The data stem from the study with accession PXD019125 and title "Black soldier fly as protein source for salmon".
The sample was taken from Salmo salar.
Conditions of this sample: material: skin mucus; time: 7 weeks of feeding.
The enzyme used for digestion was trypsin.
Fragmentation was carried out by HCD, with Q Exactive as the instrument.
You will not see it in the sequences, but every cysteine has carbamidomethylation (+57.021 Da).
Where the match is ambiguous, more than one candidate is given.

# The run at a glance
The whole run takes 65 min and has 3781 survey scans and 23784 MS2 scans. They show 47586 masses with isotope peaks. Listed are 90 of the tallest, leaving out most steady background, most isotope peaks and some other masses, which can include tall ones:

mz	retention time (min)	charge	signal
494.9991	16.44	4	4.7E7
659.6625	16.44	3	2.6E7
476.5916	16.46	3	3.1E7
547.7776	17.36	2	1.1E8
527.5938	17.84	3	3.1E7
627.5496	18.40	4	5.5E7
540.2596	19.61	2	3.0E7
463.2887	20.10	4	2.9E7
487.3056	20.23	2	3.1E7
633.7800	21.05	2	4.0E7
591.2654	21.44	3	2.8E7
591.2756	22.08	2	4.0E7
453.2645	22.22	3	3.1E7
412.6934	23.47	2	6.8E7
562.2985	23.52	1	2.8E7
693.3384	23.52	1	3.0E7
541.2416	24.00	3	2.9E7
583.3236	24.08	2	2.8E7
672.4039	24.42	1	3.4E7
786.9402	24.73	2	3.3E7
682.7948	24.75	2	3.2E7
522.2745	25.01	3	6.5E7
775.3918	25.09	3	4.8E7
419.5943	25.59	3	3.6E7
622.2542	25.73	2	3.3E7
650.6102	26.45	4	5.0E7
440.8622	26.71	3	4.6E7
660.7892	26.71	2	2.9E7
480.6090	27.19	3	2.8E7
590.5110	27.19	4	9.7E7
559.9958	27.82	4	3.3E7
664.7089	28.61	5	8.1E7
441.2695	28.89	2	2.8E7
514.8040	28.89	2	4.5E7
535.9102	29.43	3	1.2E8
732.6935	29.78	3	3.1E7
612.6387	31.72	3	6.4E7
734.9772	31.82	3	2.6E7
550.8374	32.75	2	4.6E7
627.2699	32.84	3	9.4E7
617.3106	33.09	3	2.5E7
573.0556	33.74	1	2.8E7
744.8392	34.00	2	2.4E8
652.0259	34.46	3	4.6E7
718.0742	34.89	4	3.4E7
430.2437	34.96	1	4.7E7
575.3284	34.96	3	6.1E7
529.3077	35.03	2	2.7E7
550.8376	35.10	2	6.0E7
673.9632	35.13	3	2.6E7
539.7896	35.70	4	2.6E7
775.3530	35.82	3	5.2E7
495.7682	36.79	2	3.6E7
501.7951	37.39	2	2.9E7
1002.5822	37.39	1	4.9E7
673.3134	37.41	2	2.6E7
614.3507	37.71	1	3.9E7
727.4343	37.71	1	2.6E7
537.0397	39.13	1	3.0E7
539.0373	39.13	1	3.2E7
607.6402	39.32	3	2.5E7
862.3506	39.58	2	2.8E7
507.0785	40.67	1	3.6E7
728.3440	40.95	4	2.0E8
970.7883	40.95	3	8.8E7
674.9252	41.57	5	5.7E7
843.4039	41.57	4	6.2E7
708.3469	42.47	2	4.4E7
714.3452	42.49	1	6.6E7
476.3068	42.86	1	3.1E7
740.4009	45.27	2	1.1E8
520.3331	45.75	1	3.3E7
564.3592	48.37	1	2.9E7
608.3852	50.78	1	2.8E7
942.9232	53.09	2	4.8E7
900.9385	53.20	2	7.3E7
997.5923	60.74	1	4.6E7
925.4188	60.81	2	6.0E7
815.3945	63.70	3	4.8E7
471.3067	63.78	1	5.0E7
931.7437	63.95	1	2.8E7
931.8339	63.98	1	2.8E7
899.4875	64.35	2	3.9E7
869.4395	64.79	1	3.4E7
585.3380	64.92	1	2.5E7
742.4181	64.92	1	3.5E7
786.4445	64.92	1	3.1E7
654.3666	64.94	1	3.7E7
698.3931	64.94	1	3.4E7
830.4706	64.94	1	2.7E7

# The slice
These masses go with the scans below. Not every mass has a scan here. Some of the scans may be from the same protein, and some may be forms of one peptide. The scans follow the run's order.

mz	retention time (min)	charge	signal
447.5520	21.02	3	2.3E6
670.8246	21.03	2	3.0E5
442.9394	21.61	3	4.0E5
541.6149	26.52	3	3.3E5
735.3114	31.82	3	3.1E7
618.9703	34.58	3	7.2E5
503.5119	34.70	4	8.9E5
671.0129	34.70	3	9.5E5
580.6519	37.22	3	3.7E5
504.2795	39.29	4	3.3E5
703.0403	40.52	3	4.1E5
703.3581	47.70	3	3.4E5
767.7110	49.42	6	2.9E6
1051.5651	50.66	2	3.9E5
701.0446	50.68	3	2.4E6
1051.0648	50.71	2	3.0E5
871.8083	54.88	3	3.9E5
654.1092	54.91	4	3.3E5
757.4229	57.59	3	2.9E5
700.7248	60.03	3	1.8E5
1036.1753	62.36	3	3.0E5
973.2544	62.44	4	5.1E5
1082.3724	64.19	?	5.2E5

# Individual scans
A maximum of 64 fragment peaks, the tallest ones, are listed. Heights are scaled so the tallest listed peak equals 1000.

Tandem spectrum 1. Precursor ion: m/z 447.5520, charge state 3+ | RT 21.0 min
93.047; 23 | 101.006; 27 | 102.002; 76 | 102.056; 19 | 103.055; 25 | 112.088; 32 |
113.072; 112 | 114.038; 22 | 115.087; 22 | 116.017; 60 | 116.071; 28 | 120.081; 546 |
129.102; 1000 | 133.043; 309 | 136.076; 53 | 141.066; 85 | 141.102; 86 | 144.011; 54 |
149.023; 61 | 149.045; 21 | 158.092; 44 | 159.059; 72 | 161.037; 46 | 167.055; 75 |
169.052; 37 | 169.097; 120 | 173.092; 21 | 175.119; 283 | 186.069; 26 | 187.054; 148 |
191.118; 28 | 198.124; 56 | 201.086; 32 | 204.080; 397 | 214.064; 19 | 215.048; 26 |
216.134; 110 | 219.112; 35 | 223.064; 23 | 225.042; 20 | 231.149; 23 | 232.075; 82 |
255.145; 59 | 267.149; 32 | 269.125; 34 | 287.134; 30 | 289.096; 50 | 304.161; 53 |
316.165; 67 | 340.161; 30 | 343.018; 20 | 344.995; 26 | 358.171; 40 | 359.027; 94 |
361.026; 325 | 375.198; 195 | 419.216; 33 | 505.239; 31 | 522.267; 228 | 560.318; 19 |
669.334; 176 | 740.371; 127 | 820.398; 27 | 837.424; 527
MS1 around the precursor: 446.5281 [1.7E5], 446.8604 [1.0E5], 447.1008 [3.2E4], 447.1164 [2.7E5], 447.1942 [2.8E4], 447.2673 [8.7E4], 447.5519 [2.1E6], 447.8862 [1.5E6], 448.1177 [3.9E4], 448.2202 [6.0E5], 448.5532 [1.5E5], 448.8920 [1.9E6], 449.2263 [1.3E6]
Matched peaks: 175.119 = y1; 304.161 = y2; 375.198 = y3; 522.267 = y4; 669.334 = y5; 740.371 = y6; 837.424 = y7; 419.216 = y7++; 232.075 = b2; 289.096 = b3; 158.092 = y1-NH3; 287.134 = y2-NH3; 358.171 = y3-NH3; 505.239 = y4-NH3; 820.398 = y7-NH3; 214.064 = b2-H2O; 133.043 = a1; 204.080 = a2; 141.102 = internal PA-CO; 169.097 = internal PA; 173.092 = internal AE-CO; 191.118 = internal AF-CO; 198.124 = internal SK-H2O; 201.086 = internal AE; 216.134 = internal SK; 219.112 = internal AF; 316.165 = internal PAF; 102.056 = Imm-E; 112.088 = Imm-R-NH3; 120.081 = Imm-F
Candidate: CAGSKPAFFAER [confident, 99%]
Protein: Annexin (ANXA1, B5XCU8)

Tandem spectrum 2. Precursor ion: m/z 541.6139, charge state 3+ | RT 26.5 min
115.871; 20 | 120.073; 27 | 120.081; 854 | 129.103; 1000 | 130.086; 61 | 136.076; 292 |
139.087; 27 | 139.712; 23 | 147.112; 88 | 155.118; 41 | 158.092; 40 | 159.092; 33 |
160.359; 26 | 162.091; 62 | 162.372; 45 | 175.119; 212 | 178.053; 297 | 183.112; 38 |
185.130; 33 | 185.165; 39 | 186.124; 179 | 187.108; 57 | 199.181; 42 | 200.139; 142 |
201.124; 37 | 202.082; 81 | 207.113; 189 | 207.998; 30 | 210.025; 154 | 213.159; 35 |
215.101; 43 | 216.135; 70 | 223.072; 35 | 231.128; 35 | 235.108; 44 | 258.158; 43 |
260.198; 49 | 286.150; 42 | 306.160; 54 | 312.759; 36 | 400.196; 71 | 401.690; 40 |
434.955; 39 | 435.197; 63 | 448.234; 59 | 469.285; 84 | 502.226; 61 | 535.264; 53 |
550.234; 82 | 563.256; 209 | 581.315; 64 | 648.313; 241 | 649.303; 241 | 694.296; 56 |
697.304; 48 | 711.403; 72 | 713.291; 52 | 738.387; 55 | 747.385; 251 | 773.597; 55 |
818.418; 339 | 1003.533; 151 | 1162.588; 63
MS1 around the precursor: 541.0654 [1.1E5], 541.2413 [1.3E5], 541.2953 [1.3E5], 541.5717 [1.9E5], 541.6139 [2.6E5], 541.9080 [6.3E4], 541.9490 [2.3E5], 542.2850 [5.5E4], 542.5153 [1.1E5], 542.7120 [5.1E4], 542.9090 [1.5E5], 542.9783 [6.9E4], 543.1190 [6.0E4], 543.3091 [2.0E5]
Matched peaks: 175.119 = y1; 448.234 = y3; 648.313 = y5; 747.385 = y6; 818.418 = y7; 1003.533 = y9; 738.387 = y14++; 235.108 = b2; 158.092 = y1-NH3; 207.113 = a2; 120.081 = Imm-F
Candidate: FSNISAGKAVAECIR [confident, 99%]
Protein: T-complex protein 1 subunit delta (cct4, A0A1S3L7N1)

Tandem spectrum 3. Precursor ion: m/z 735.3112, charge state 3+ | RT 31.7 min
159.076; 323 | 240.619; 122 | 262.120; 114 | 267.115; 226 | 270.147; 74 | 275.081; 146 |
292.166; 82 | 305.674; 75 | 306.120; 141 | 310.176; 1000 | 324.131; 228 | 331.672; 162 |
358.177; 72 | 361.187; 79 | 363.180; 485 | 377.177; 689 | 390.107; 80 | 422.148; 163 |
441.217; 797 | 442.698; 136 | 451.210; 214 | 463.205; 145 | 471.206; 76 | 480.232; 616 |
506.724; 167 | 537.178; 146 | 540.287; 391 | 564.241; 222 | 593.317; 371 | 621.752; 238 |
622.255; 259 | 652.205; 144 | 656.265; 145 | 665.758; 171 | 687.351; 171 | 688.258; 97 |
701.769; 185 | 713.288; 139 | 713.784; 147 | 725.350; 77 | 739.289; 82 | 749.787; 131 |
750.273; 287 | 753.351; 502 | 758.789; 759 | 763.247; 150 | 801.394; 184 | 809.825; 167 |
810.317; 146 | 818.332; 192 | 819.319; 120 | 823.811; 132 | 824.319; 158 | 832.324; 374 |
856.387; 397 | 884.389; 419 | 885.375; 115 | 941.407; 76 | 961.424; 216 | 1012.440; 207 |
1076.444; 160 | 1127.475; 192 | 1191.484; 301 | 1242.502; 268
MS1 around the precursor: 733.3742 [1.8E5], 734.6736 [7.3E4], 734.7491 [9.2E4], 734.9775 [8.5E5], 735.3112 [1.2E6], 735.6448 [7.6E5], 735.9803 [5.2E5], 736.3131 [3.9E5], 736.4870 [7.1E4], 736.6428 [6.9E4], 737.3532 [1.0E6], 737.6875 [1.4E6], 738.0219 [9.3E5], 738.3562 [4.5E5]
Matched peaks: 358.177 = y3-NH3
Candidate: SWSCSPCWYGDNKQAAER selected as M+2 [possible, 45%] or NCSMPMNYTEKQREEMR [unlikely, 5%]
Protein: Tubulin monoglycylase TTLL3 isoform X1 (LOC106565803, A0A1S3LCZ0), if the peptide is right

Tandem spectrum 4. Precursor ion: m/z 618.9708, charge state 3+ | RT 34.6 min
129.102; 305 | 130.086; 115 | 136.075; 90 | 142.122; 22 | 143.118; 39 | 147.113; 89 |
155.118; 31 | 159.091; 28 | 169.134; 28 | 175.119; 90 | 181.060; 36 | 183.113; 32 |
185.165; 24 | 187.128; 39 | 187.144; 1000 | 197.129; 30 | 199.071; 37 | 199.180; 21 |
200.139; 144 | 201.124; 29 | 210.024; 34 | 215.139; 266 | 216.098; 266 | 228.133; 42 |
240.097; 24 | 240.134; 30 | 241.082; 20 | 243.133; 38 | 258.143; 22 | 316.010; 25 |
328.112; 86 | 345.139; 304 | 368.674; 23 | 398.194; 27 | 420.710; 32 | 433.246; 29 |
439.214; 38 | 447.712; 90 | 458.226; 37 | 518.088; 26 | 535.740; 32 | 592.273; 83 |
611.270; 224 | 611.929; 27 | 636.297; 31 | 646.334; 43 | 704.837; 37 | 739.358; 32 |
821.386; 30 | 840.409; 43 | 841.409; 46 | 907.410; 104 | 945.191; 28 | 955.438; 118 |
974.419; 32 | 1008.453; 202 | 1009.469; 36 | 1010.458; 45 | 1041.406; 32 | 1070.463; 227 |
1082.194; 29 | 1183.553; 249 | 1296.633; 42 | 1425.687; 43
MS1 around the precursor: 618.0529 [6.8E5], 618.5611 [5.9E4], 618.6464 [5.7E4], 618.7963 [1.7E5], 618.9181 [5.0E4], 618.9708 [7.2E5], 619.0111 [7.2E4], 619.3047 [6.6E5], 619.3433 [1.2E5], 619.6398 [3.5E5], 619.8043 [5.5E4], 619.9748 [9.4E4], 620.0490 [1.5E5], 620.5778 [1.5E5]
Matched peaks: 147.113 = y1; 439.214 = y3; 611.270 = y5; 739.358 = y6; 840.409 = y7; 420.710 = y7++; 955.438 = y8; 1070.463 = y9; 535.740 = y9++; 1183.553 = y10; 592.273 = y10++; 1296.633 = y11; 1425.687 = y12; 215.139 = b2; 129.102 = y1-H2O; 130.086 = y1-NH3; 258.143 = y2-H2O; 704.837 = y12-NH3++; 197.129 = b2-H2O; 187.144 = a2; 183.113 = internal LS-H2O; 201.124 = internal LS; 216.098 = internal SQ; 243.133 = internal EI; 345.139 = internal SQE; 458.226 = internal LSQE; 136.075 = Imm-Y; 841.409 = y7 iso1
Candidate: TLSQEILDDTKGDYEK [confident, 99%]
Protein: Annexin (ANXA1, B5XCU8)

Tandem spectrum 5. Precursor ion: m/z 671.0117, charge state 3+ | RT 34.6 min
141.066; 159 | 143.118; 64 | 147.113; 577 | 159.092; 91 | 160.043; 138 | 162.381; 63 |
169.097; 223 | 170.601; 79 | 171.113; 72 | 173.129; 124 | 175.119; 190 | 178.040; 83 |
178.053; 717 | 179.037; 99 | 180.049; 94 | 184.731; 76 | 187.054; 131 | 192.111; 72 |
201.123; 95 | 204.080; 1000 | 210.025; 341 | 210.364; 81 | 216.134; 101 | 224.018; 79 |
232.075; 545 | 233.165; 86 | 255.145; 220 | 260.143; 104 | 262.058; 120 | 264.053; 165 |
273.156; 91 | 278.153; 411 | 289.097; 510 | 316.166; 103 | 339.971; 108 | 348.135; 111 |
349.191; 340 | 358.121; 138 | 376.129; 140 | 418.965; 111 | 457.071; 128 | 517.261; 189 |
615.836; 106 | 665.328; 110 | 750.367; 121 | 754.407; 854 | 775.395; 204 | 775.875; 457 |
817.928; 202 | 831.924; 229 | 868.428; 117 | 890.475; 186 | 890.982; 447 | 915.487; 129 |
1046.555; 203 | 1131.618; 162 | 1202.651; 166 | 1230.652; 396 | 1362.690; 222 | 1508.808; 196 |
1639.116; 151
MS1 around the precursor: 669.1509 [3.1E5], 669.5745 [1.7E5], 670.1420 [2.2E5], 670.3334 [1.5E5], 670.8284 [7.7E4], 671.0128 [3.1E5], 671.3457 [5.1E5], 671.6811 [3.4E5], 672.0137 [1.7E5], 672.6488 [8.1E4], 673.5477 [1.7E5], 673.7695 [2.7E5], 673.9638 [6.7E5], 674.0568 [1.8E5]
Relative to scan 1, the neutral mass is about 670.38 Da heavier. Shared peaks include scan 1's b2 and b3. Moved by the same mass, divided by the ion's charge: that scan's y7++ to 754.407 (y13++ here).
Matched peaks: 147.113 = y1; 278.153 = y2; 349.191 = y3; 754.407 = y13++; 890.475 = y16++; 232.075 = b2; 289.097 = b3; 376.129 = b4; 831.924 = b15++; 260.143 = y2-H2O; 358.121 = b4-H2O; 204.080 = a2; 348.135 = a4; 169.097 = internal PA; 216.134 = internal SK; 255.145 = internal GSK-H2O; 273.156 = internal GSK; 316.166 = internal PAF
Candidate: CAGSKPAFFAERLNLAMK [probable, 90%]
Protein: Annexin (ANXA1, B5XCU8)

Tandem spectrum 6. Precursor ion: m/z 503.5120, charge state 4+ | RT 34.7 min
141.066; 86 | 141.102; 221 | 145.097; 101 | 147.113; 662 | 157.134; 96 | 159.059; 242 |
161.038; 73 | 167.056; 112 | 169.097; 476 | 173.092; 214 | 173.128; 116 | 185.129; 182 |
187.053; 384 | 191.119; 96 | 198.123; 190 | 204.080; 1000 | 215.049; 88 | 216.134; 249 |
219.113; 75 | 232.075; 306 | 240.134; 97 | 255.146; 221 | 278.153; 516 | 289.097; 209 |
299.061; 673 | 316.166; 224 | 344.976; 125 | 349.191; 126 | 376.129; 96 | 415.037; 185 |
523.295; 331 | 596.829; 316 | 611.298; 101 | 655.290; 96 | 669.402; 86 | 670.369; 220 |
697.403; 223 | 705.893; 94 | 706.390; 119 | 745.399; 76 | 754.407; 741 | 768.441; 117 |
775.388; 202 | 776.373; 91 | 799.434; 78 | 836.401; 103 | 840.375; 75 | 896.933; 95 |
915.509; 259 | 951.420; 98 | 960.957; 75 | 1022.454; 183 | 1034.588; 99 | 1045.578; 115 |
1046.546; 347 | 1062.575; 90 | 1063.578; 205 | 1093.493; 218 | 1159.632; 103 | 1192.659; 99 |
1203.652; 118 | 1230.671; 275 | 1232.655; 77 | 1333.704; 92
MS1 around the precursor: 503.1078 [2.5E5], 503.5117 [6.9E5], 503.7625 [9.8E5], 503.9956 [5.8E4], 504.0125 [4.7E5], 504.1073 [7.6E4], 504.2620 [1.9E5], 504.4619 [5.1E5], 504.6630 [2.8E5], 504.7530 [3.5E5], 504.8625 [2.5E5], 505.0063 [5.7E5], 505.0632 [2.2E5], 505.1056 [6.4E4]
Same neutral mass as scan 5, in a different charge state and at about the same time. The peaks in common include scan 5's b2, b3, b4, y1, y2, y3 and y13++.
Matched peaks: 147.113 = y1; 278.153 = y2; 349.191 = y3; 1045.578 = y9; 523.295 = y9++; 1192.659 = y10; 596.829 = y10++; 670.369 = y11++; 754.407 = y13++; 232.075 = b2; 289.097 = b3; 376.129 = b4; 775.388 = b14++; 745.399 = y13-H2O++; 655.290 = b7-NH3; 204.080 = a2; 316.166 = internal PAF
Candidate: CAGSKPAFFAERLNLAMK [confident, 99%]
Protein: Annexin (ANXA1, B5XCU8)

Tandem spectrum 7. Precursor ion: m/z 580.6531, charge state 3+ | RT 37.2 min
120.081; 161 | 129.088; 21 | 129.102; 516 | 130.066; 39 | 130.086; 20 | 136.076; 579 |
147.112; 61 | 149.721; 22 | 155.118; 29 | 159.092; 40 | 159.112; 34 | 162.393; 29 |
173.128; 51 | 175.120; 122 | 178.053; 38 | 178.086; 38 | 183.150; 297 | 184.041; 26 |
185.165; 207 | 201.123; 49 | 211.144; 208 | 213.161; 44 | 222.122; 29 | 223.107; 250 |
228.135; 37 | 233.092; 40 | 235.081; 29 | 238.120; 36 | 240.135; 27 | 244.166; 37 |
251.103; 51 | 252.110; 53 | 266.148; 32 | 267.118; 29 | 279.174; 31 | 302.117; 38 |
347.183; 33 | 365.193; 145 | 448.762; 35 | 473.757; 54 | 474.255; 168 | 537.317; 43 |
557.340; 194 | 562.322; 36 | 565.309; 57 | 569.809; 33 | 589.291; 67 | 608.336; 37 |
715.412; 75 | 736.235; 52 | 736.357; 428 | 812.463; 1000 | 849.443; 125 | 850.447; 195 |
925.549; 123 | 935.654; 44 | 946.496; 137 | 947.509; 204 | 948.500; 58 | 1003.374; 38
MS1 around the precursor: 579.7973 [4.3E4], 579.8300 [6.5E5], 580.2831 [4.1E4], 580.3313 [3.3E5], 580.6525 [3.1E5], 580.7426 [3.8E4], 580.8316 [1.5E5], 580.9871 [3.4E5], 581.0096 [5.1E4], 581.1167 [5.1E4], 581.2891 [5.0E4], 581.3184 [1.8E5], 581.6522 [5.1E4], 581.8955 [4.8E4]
Matched peaks: 175.120 = y1; 557.340 = y5; 279.174 = y5++; 715.412 = y7; 812.463 = y8; 925.549 = y9; 251.103 = b2; 233.092 = b2-H2O; 223.107 = a2; 365.193 = internal LNH; 136.076 = Imm-Y
Candidate: YSSILNHIPSAPVSVR [probable, 90%]
Protein: Collagen alpha-1(XIV) chain isoform X1 (LOC106569929, A0A1S3M2Q3)

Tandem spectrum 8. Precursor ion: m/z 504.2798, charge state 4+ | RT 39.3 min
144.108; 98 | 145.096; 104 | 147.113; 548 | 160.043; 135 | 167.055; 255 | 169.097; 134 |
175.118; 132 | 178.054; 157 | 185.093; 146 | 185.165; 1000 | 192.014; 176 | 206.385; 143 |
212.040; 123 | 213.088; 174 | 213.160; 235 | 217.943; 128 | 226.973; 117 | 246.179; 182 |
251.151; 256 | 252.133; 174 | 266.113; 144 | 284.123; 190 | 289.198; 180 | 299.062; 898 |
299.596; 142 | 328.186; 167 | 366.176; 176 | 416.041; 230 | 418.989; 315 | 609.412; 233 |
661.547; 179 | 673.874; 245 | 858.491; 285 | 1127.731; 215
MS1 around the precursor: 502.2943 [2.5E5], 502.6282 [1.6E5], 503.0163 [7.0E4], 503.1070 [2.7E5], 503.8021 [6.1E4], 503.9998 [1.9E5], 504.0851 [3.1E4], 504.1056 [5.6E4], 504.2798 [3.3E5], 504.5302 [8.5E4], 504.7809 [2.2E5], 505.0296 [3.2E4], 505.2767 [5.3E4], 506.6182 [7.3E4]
Matched peaks: 147.113 = y1; 246.179 = y2; 609.412 = y5; 673.874 = y12++; 213.160 = b2; 328.186 = b3; 185.165 = a2; 284.123 = internal DPA; 366.176 = internal DLH
Candidate: VIDPATATGVDLHDIHIVK [probable, 90%]
Protein: T-complex protein 1 subunit delta (cct4, A0A1S3L7N1)

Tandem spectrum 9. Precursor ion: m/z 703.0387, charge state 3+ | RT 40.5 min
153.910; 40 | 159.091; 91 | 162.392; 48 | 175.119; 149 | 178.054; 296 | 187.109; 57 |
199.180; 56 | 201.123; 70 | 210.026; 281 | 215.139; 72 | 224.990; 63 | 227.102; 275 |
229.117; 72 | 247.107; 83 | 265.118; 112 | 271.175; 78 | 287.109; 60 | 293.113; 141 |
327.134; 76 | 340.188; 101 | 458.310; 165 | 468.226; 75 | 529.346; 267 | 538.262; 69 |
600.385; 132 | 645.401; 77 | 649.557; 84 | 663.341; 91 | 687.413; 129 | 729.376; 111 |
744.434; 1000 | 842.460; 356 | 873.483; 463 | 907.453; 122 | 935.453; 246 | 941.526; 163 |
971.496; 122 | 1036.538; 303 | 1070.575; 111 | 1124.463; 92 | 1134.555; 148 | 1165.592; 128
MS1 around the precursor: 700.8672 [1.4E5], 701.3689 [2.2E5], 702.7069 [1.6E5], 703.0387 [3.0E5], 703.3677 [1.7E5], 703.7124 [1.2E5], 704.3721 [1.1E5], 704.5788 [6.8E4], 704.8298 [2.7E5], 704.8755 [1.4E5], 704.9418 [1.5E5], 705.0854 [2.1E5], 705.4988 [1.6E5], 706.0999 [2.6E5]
Matched peaks: 175.119 = y1; 458.310 = y4; 529.346 = y5; 600.385 = y6; 687.413 = y7; 744.434 = y8; 873.483 = y9; 1036.538 = y10; 1165.592 = y11; 729.376 = b7; 842.460 = b8; 941.526 = b9; 1070.575 = b10; 271.175 = y2-NH3; 187.109 = internal SV; 201.123 = internal VE-CO; 229.117 = internal VE; 265.118 = internal EY-CO; 293.113 = internal EY
Candidate: VKGESVELVEYEGSAAGLIR selected as M+1 [confident, 99%]
Protein: Dipeptidyl peptidase 3 (DPP3, B5X435)

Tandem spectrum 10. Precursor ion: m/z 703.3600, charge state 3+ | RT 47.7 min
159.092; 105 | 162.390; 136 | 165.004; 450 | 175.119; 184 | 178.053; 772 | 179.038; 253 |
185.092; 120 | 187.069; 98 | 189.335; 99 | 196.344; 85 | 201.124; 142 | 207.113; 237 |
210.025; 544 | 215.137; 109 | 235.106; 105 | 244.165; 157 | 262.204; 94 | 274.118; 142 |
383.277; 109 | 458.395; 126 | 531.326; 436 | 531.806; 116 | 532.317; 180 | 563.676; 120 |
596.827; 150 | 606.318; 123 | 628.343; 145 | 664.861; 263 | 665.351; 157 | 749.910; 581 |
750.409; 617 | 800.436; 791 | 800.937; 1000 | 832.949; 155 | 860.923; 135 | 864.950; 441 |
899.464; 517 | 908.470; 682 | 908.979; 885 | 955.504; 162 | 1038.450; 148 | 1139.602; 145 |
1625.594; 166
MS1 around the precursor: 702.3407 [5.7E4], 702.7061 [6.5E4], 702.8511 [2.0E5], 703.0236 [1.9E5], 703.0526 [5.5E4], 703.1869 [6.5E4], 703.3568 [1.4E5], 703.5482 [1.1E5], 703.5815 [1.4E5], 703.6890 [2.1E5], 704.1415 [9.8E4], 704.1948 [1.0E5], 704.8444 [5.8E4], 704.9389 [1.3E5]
Matched peaks: 175.119 = y1; 531.326 = y5; 531.806 = y9++; 664.861 = y11++; 749.910 = y13++; 800.436 = y14++; 864.950 = y15++; 908.470 = y16++; 628.343 = y6-H2O; 899.464 = y16-H2O++; 274.118 = b3-H2O; 750.409 = y13++ iso1; 800.937 = y14++ iso1; 908.979 = y16++ iso1
Candidate: GSFSETGIHEFLRDLSVGR selected as M+1 [probable, 90%]
Protein: Protein disulfide-isomerase A6 (PDIA6, B5X291)

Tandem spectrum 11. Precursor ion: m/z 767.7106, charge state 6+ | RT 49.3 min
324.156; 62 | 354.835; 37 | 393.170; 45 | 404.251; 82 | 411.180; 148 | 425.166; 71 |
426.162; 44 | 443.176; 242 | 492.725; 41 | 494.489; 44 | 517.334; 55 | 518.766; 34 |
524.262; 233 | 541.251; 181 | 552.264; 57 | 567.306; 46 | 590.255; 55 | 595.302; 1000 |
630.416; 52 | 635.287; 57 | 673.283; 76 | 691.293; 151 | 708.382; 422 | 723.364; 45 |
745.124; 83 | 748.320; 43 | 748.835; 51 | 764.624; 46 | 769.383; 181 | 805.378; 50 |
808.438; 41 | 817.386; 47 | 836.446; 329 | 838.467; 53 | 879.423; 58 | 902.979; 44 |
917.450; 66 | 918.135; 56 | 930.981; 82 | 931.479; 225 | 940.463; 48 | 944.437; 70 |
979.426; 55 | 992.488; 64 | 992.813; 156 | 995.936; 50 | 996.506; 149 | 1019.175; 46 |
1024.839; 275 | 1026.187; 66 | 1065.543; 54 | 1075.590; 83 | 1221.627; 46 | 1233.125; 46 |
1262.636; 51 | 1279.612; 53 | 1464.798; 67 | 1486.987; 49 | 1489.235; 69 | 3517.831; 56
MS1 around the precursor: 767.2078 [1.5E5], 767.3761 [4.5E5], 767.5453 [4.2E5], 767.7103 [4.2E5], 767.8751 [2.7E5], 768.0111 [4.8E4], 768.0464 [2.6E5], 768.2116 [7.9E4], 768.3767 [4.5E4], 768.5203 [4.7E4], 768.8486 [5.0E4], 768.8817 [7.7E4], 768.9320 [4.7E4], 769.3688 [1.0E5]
Matched peaks: -
Candidate: none found

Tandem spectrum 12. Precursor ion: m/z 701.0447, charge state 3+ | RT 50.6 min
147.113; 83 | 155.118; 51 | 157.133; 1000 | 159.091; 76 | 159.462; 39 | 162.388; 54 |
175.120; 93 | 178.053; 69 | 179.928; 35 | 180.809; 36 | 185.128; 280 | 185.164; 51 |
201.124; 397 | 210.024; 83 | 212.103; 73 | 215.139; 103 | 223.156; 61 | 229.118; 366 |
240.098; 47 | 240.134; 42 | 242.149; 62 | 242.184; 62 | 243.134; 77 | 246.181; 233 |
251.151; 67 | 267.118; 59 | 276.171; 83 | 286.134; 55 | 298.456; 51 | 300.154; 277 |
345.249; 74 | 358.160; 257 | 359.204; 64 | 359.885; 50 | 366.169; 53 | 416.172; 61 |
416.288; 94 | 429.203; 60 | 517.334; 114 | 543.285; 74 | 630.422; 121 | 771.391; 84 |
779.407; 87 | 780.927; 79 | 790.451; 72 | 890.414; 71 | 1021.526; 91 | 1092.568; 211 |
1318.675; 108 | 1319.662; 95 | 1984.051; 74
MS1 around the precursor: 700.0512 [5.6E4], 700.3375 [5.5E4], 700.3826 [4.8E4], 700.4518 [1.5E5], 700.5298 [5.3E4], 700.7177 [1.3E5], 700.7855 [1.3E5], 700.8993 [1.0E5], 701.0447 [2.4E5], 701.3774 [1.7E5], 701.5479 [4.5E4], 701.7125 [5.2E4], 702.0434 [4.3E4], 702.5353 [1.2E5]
Matched peaks: 147.113 = y1; 246.181 = y2; 345.249 = y3; 416.288 = y4; 517.334 = y5; 630.422 = y6; 790.451 = y7; 1318.675 = y12; 185.128 = b2; 300.154 = b3; 157.133 = a2; 201.124 = internal ID-CO; 215.139 = internal LT; 229.118 = internal ID; 242.184 = internal LK; 243.134 = internal LE; 358.160 = internal DLE
Candidate: AIDLELKGDIENCLTAVVK [confident, 99%]
Protein: Annexin (ANXA1, B5XCU8)

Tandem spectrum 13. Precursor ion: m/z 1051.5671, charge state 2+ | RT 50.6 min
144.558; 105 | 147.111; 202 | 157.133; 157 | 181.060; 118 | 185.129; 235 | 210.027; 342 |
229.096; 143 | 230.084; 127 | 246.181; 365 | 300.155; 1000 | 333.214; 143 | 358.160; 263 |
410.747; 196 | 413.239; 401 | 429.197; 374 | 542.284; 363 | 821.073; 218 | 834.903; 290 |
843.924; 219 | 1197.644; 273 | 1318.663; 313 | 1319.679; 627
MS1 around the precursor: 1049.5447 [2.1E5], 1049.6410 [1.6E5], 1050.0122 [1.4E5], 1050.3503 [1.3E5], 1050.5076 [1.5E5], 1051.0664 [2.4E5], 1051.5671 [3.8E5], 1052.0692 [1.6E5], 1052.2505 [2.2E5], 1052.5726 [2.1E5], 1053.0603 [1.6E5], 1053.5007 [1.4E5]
Matched peaks: 147.111 = y1; 246.181 = y2; 1318.663 = y12; 185.129 = b2; 300.155 = b3; 413.239 = b4; 542.284 = b5; 1197.644 = b11; 834.903 = b15-NH3++; 157.133 = a2; 358.160 = internal DLE
Candidate: AIDLELKGDIENCLTAVVK selected as M+1 [probable, 90%]
Protein: Annexin (ANXA1, B5XCU8)

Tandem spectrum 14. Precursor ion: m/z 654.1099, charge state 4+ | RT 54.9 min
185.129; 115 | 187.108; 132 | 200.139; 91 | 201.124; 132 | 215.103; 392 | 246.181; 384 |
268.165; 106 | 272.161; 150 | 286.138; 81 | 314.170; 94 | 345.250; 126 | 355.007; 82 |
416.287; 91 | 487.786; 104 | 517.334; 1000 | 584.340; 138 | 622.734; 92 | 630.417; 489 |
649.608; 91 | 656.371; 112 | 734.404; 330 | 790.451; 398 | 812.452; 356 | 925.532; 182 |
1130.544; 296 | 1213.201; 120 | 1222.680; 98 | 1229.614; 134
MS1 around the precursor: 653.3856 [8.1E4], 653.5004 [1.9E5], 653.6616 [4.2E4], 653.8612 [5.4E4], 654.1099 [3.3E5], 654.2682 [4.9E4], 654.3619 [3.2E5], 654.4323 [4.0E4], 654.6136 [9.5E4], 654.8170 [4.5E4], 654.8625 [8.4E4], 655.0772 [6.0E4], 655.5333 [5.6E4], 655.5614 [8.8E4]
Relative to scan 12, this peptide measures about 512.30 Da heavier. Shared peaks include scan 12's y2, y3, y4, y5, y6 and y7. Shifted by that mass: that scan's b3 to 812.452 (b8 here).
Matched peaks: 246.181 = y2; 345.250 = y3; 416.287 = y4; 517.334 = y5; 630.417 = y6; 790.451 = y7; 215.103 = b2; 314.170 = b3; 584.340 = b6; 812.452 = b8; 925.532 = b9; 734.404 = b14++; 187.108 = a2; 649.608 = precursor-H2O++++; 185.129 = internal AI; 200.139 = internal AK; 272.161 = internal TAV; 286.138 = internal DVA
Candidate: VDVAKAIDLELKGDIENCLTAVVK [confident, 99%]
Protein: Annexin (ANXA1, B5XCU8)

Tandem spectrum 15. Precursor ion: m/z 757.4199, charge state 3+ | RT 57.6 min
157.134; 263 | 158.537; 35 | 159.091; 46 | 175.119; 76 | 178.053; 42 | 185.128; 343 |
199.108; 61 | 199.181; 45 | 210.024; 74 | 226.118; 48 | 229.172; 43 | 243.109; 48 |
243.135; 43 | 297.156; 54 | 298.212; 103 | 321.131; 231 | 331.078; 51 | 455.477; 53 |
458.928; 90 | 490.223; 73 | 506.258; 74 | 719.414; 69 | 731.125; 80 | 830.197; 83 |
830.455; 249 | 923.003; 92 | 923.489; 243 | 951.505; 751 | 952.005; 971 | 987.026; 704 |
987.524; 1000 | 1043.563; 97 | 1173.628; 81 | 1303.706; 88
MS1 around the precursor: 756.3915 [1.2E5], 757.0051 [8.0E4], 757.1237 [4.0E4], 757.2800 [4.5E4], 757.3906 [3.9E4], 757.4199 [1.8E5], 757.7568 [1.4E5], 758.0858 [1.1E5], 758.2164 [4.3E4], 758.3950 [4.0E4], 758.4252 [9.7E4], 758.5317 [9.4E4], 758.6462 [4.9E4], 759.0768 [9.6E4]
Matched peaks: 175.119 = y1; 830.455 = y14++; 923.003 = y17++; 951.505 = y18++; 987.026 = y19++; 1043.563 = y20++; 185.128 = b2; 298.212 = b3; 1303.706 = y11-NH3; 157.134 = a2; 226.118 = internal GAP; 243.109 = internal AGGG; 243.135 = internal EI; 952.005 = y18++ iso1; 987.524 = y19++ iso1
Candidate: ALIAGGGAPEIELALRLAEYSR [probable, 90%]
Protein: T-complex protein 1 subunit delta (cct4, A0A1S3L7N1)

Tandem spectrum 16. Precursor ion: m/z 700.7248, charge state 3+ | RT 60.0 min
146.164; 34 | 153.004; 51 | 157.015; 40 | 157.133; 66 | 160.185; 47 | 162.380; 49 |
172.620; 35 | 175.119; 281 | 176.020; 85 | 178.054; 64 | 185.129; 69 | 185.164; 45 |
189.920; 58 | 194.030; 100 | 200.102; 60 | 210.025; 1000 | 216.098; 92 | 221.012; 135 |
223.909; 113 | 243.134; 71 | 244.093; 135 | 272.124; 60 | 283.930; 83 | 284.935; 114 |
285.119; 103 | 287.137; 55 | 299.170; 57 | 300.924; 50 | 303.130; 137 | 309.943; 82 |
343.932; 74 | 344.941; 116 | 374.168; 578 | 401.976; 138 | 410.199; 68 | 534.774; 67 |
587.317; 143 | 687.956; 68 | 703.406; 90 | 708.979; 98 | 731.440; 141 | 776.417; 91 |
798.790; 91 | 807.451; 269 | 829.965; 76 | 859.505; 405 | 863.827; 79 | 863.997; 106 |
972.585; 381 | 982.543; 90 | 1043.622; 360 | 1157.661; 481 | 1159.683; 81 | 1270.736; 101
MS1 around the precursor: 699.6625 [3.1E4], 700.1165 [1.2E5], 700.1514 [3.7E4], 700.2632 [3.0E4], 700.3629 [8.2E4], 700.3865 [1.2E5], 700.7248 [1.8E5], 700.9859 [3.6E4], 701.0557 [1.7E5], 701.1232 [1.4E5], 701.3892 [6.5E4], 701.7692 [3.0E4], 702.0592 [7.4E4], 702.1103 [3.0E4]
Matched peaks: 175.119 = y1; 731.440 = y6; 859.505 = y7; 972.585 = y8; 1043.622 = y9; 1157.661 = y10; 1270.736 = y11; 303.130 = b3; 374.168 = b4; 285.119 = b3-H2O; 244.093 = internal DGA; 272.124 = internal VDG; 287.137 = internal SQA; 299.170 = internal ALN
Candidate: SSQAIVDGALNALQTLVKDR selected as M+1 [probable, 90%]
Protein: Protein disulfide-isomerase A6 (PDIA6, B5X291)

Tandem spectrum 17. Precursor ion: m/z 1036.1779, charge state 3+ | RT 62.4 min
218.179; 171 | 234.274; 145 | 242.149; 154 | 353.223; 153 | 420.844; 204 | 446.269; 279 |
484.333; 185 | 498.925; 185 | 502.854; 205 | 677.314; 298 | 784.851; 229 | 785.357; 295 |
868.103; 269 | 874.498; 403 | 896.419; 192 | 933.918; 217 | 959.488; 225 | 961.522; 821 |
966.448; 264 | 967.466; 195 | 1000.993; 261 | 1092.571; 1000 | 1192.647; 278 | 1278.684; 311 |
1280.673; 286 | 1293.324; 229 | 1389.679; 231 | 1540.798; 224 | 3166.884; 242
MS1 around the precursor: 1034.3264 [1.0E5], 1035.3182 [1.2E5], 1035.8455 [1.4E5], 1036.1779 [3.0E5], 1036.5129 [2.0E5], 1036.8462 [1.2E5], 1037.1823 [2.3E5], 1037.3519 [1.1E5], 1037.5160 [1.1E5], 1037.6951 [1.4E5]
Matched peaks: 446.269 = y4; 874.498 = y8; 961.522 = y9; 1092.571 = y10; 1278.684 = y12; 242.149 = b3
Candidate: AIGSPPEETHVYNVADFSVMSSIVEGLTR selected as M+1 [possible, 55%]
Protein: Collagen alpha-1(XIV) chain isoform X1 (LOC106569929, A0A1S3M2Q3), if the peptide is right

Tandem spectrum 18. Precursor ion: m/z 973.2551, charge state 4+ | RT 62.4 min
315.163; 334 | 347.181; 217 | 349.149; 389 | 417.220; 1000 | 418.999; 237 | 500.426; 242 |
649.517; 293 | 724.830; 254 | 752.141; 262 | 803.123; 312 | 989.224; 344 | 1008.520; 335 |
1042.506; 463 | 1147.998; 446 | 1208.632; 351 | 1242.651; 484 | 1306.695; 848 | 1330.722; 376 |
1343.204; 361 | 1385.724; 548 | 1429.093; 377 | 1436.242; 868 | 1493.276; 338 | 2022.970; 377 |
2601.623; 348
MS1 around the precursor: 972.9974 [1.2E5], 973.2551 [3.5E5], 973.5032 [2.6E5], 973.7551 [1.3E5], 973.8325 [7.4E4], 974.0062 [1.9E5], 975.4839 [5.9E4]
Matched peaks: 417.220 = y3; 1330.722 = y11; 1242.651 = y22++; 1306.695 = y24++; 1385.724 = y26++; 1436.242 = y27++; 315.163 = b3; 349.149 = internal SNF
Candidate: SLNLESNFITSAGAAALVDALRDNDTLTEIKIDNQR selected as M+1 [possible, 60%]
Protein: Tropomodulin-2 isoform X1 (TMOD3, C0HBN6), if the peptide is right

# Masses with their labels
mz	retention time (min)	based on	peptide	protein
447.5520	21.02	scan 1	CAGSKPAFFAER	ANXA1
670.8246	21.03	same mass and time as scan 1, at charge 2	CAGSKPAFFAER	ANXA1
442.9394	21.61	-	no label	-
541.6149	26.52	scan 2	FSNISAGKAVAECIR	cct4
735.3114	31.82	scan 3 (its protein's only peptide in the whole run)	SWSCSPCWYGDNKQAAER selected as M+2 (only a guess)	Tubulin monoglycylase TTLL3 isoform X1 (A0A1S3LCZ0), if the peptide is right (rests on one peptide)
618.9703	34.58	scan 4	TLSQEILDDTKGDYEK	ANXA1
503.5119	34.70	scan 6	CAGSKPAFFAERLNLAMK	ANXA1
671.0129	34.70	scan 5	CAGSKPAFFAERLNLAMK	ANXA1
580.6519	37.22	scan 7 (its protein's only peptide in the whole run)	YSSILNHIPSAPVSVR	Collagen alpha-1(XIV) chain isoform X1 (A0A1S3M2Q3) (rests on one peptide)
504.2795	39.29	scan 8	VIDPATATGVDLHDIHIVK	cct4
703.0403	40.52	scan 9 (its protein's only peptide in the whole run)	VKGESVELVEYEGSAAGLIR selected as M+1	DPP3 (rests on one peptide)
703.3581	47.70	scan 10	GSFSETGIHEFLRDLSVGR selected as M+1	PDIA6
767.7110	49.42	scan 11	no label	-
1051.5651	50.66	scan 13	AIDLELKGDIENCLTAVVK selected as M+1	ANXA1
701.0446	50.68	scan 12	AIDLELKGDIENCLTAVVK	ANXA1
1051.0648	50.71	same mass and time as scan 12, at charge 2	AIDLELKGDIENCLTAVVK	ANXA1
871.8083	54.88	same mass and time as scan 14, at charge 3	VDVAKAIDLELKGDIENCLTAVVK	ANXA1
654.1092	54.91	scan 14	VDVAKAIDLELKGDIENCLTAVVK	ANXA1
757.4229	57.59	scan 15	ALIAGGGAPEIELALRLAEYSR	cct4
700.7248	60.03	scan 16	SSQAIVDGALNALQTLVKDR selected as M+1	PDIA6
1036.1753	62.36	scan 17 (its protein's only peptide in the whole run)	AIGSPPEETHVYNVADFSVMSSIVEGLTR selected as M+1 (uncertain)	Collagen alpha-1(XIV) chain isoform X1 (A0A1S3M2Q3), if the peptide is right (rests on one peptide)
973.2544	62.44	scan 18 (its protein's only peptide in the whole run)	SLNLESNFITSAGAAALVDALRDNDTLTEIKIDNQR selected as M+1 (uncertain)	TMOD3, if the peptide is right (rests on one peptide)
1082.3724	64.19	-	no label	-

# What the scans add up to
- Scans 1, 4, 5, 6, 12, 13 and 14: 5 peptides of Annexin (ANXA1, B5XCU8). These scans cover residues 238-279 and 314-329 of its 339 residues.
- Scans 2, 8 and 15: 3 peptides of T-complex protein 1 subunit delta (cct4, A0A1S3L7N1). These scans cover residues 34-48, 193-211 and 419-440 of its 538 residues.
- Scans 10 and 16: 2 peptides of Protein disulfide-isomerase A6 (PDIA6, B5X291). These scans cover residues 118-137 and 376-394 of its 443 residues.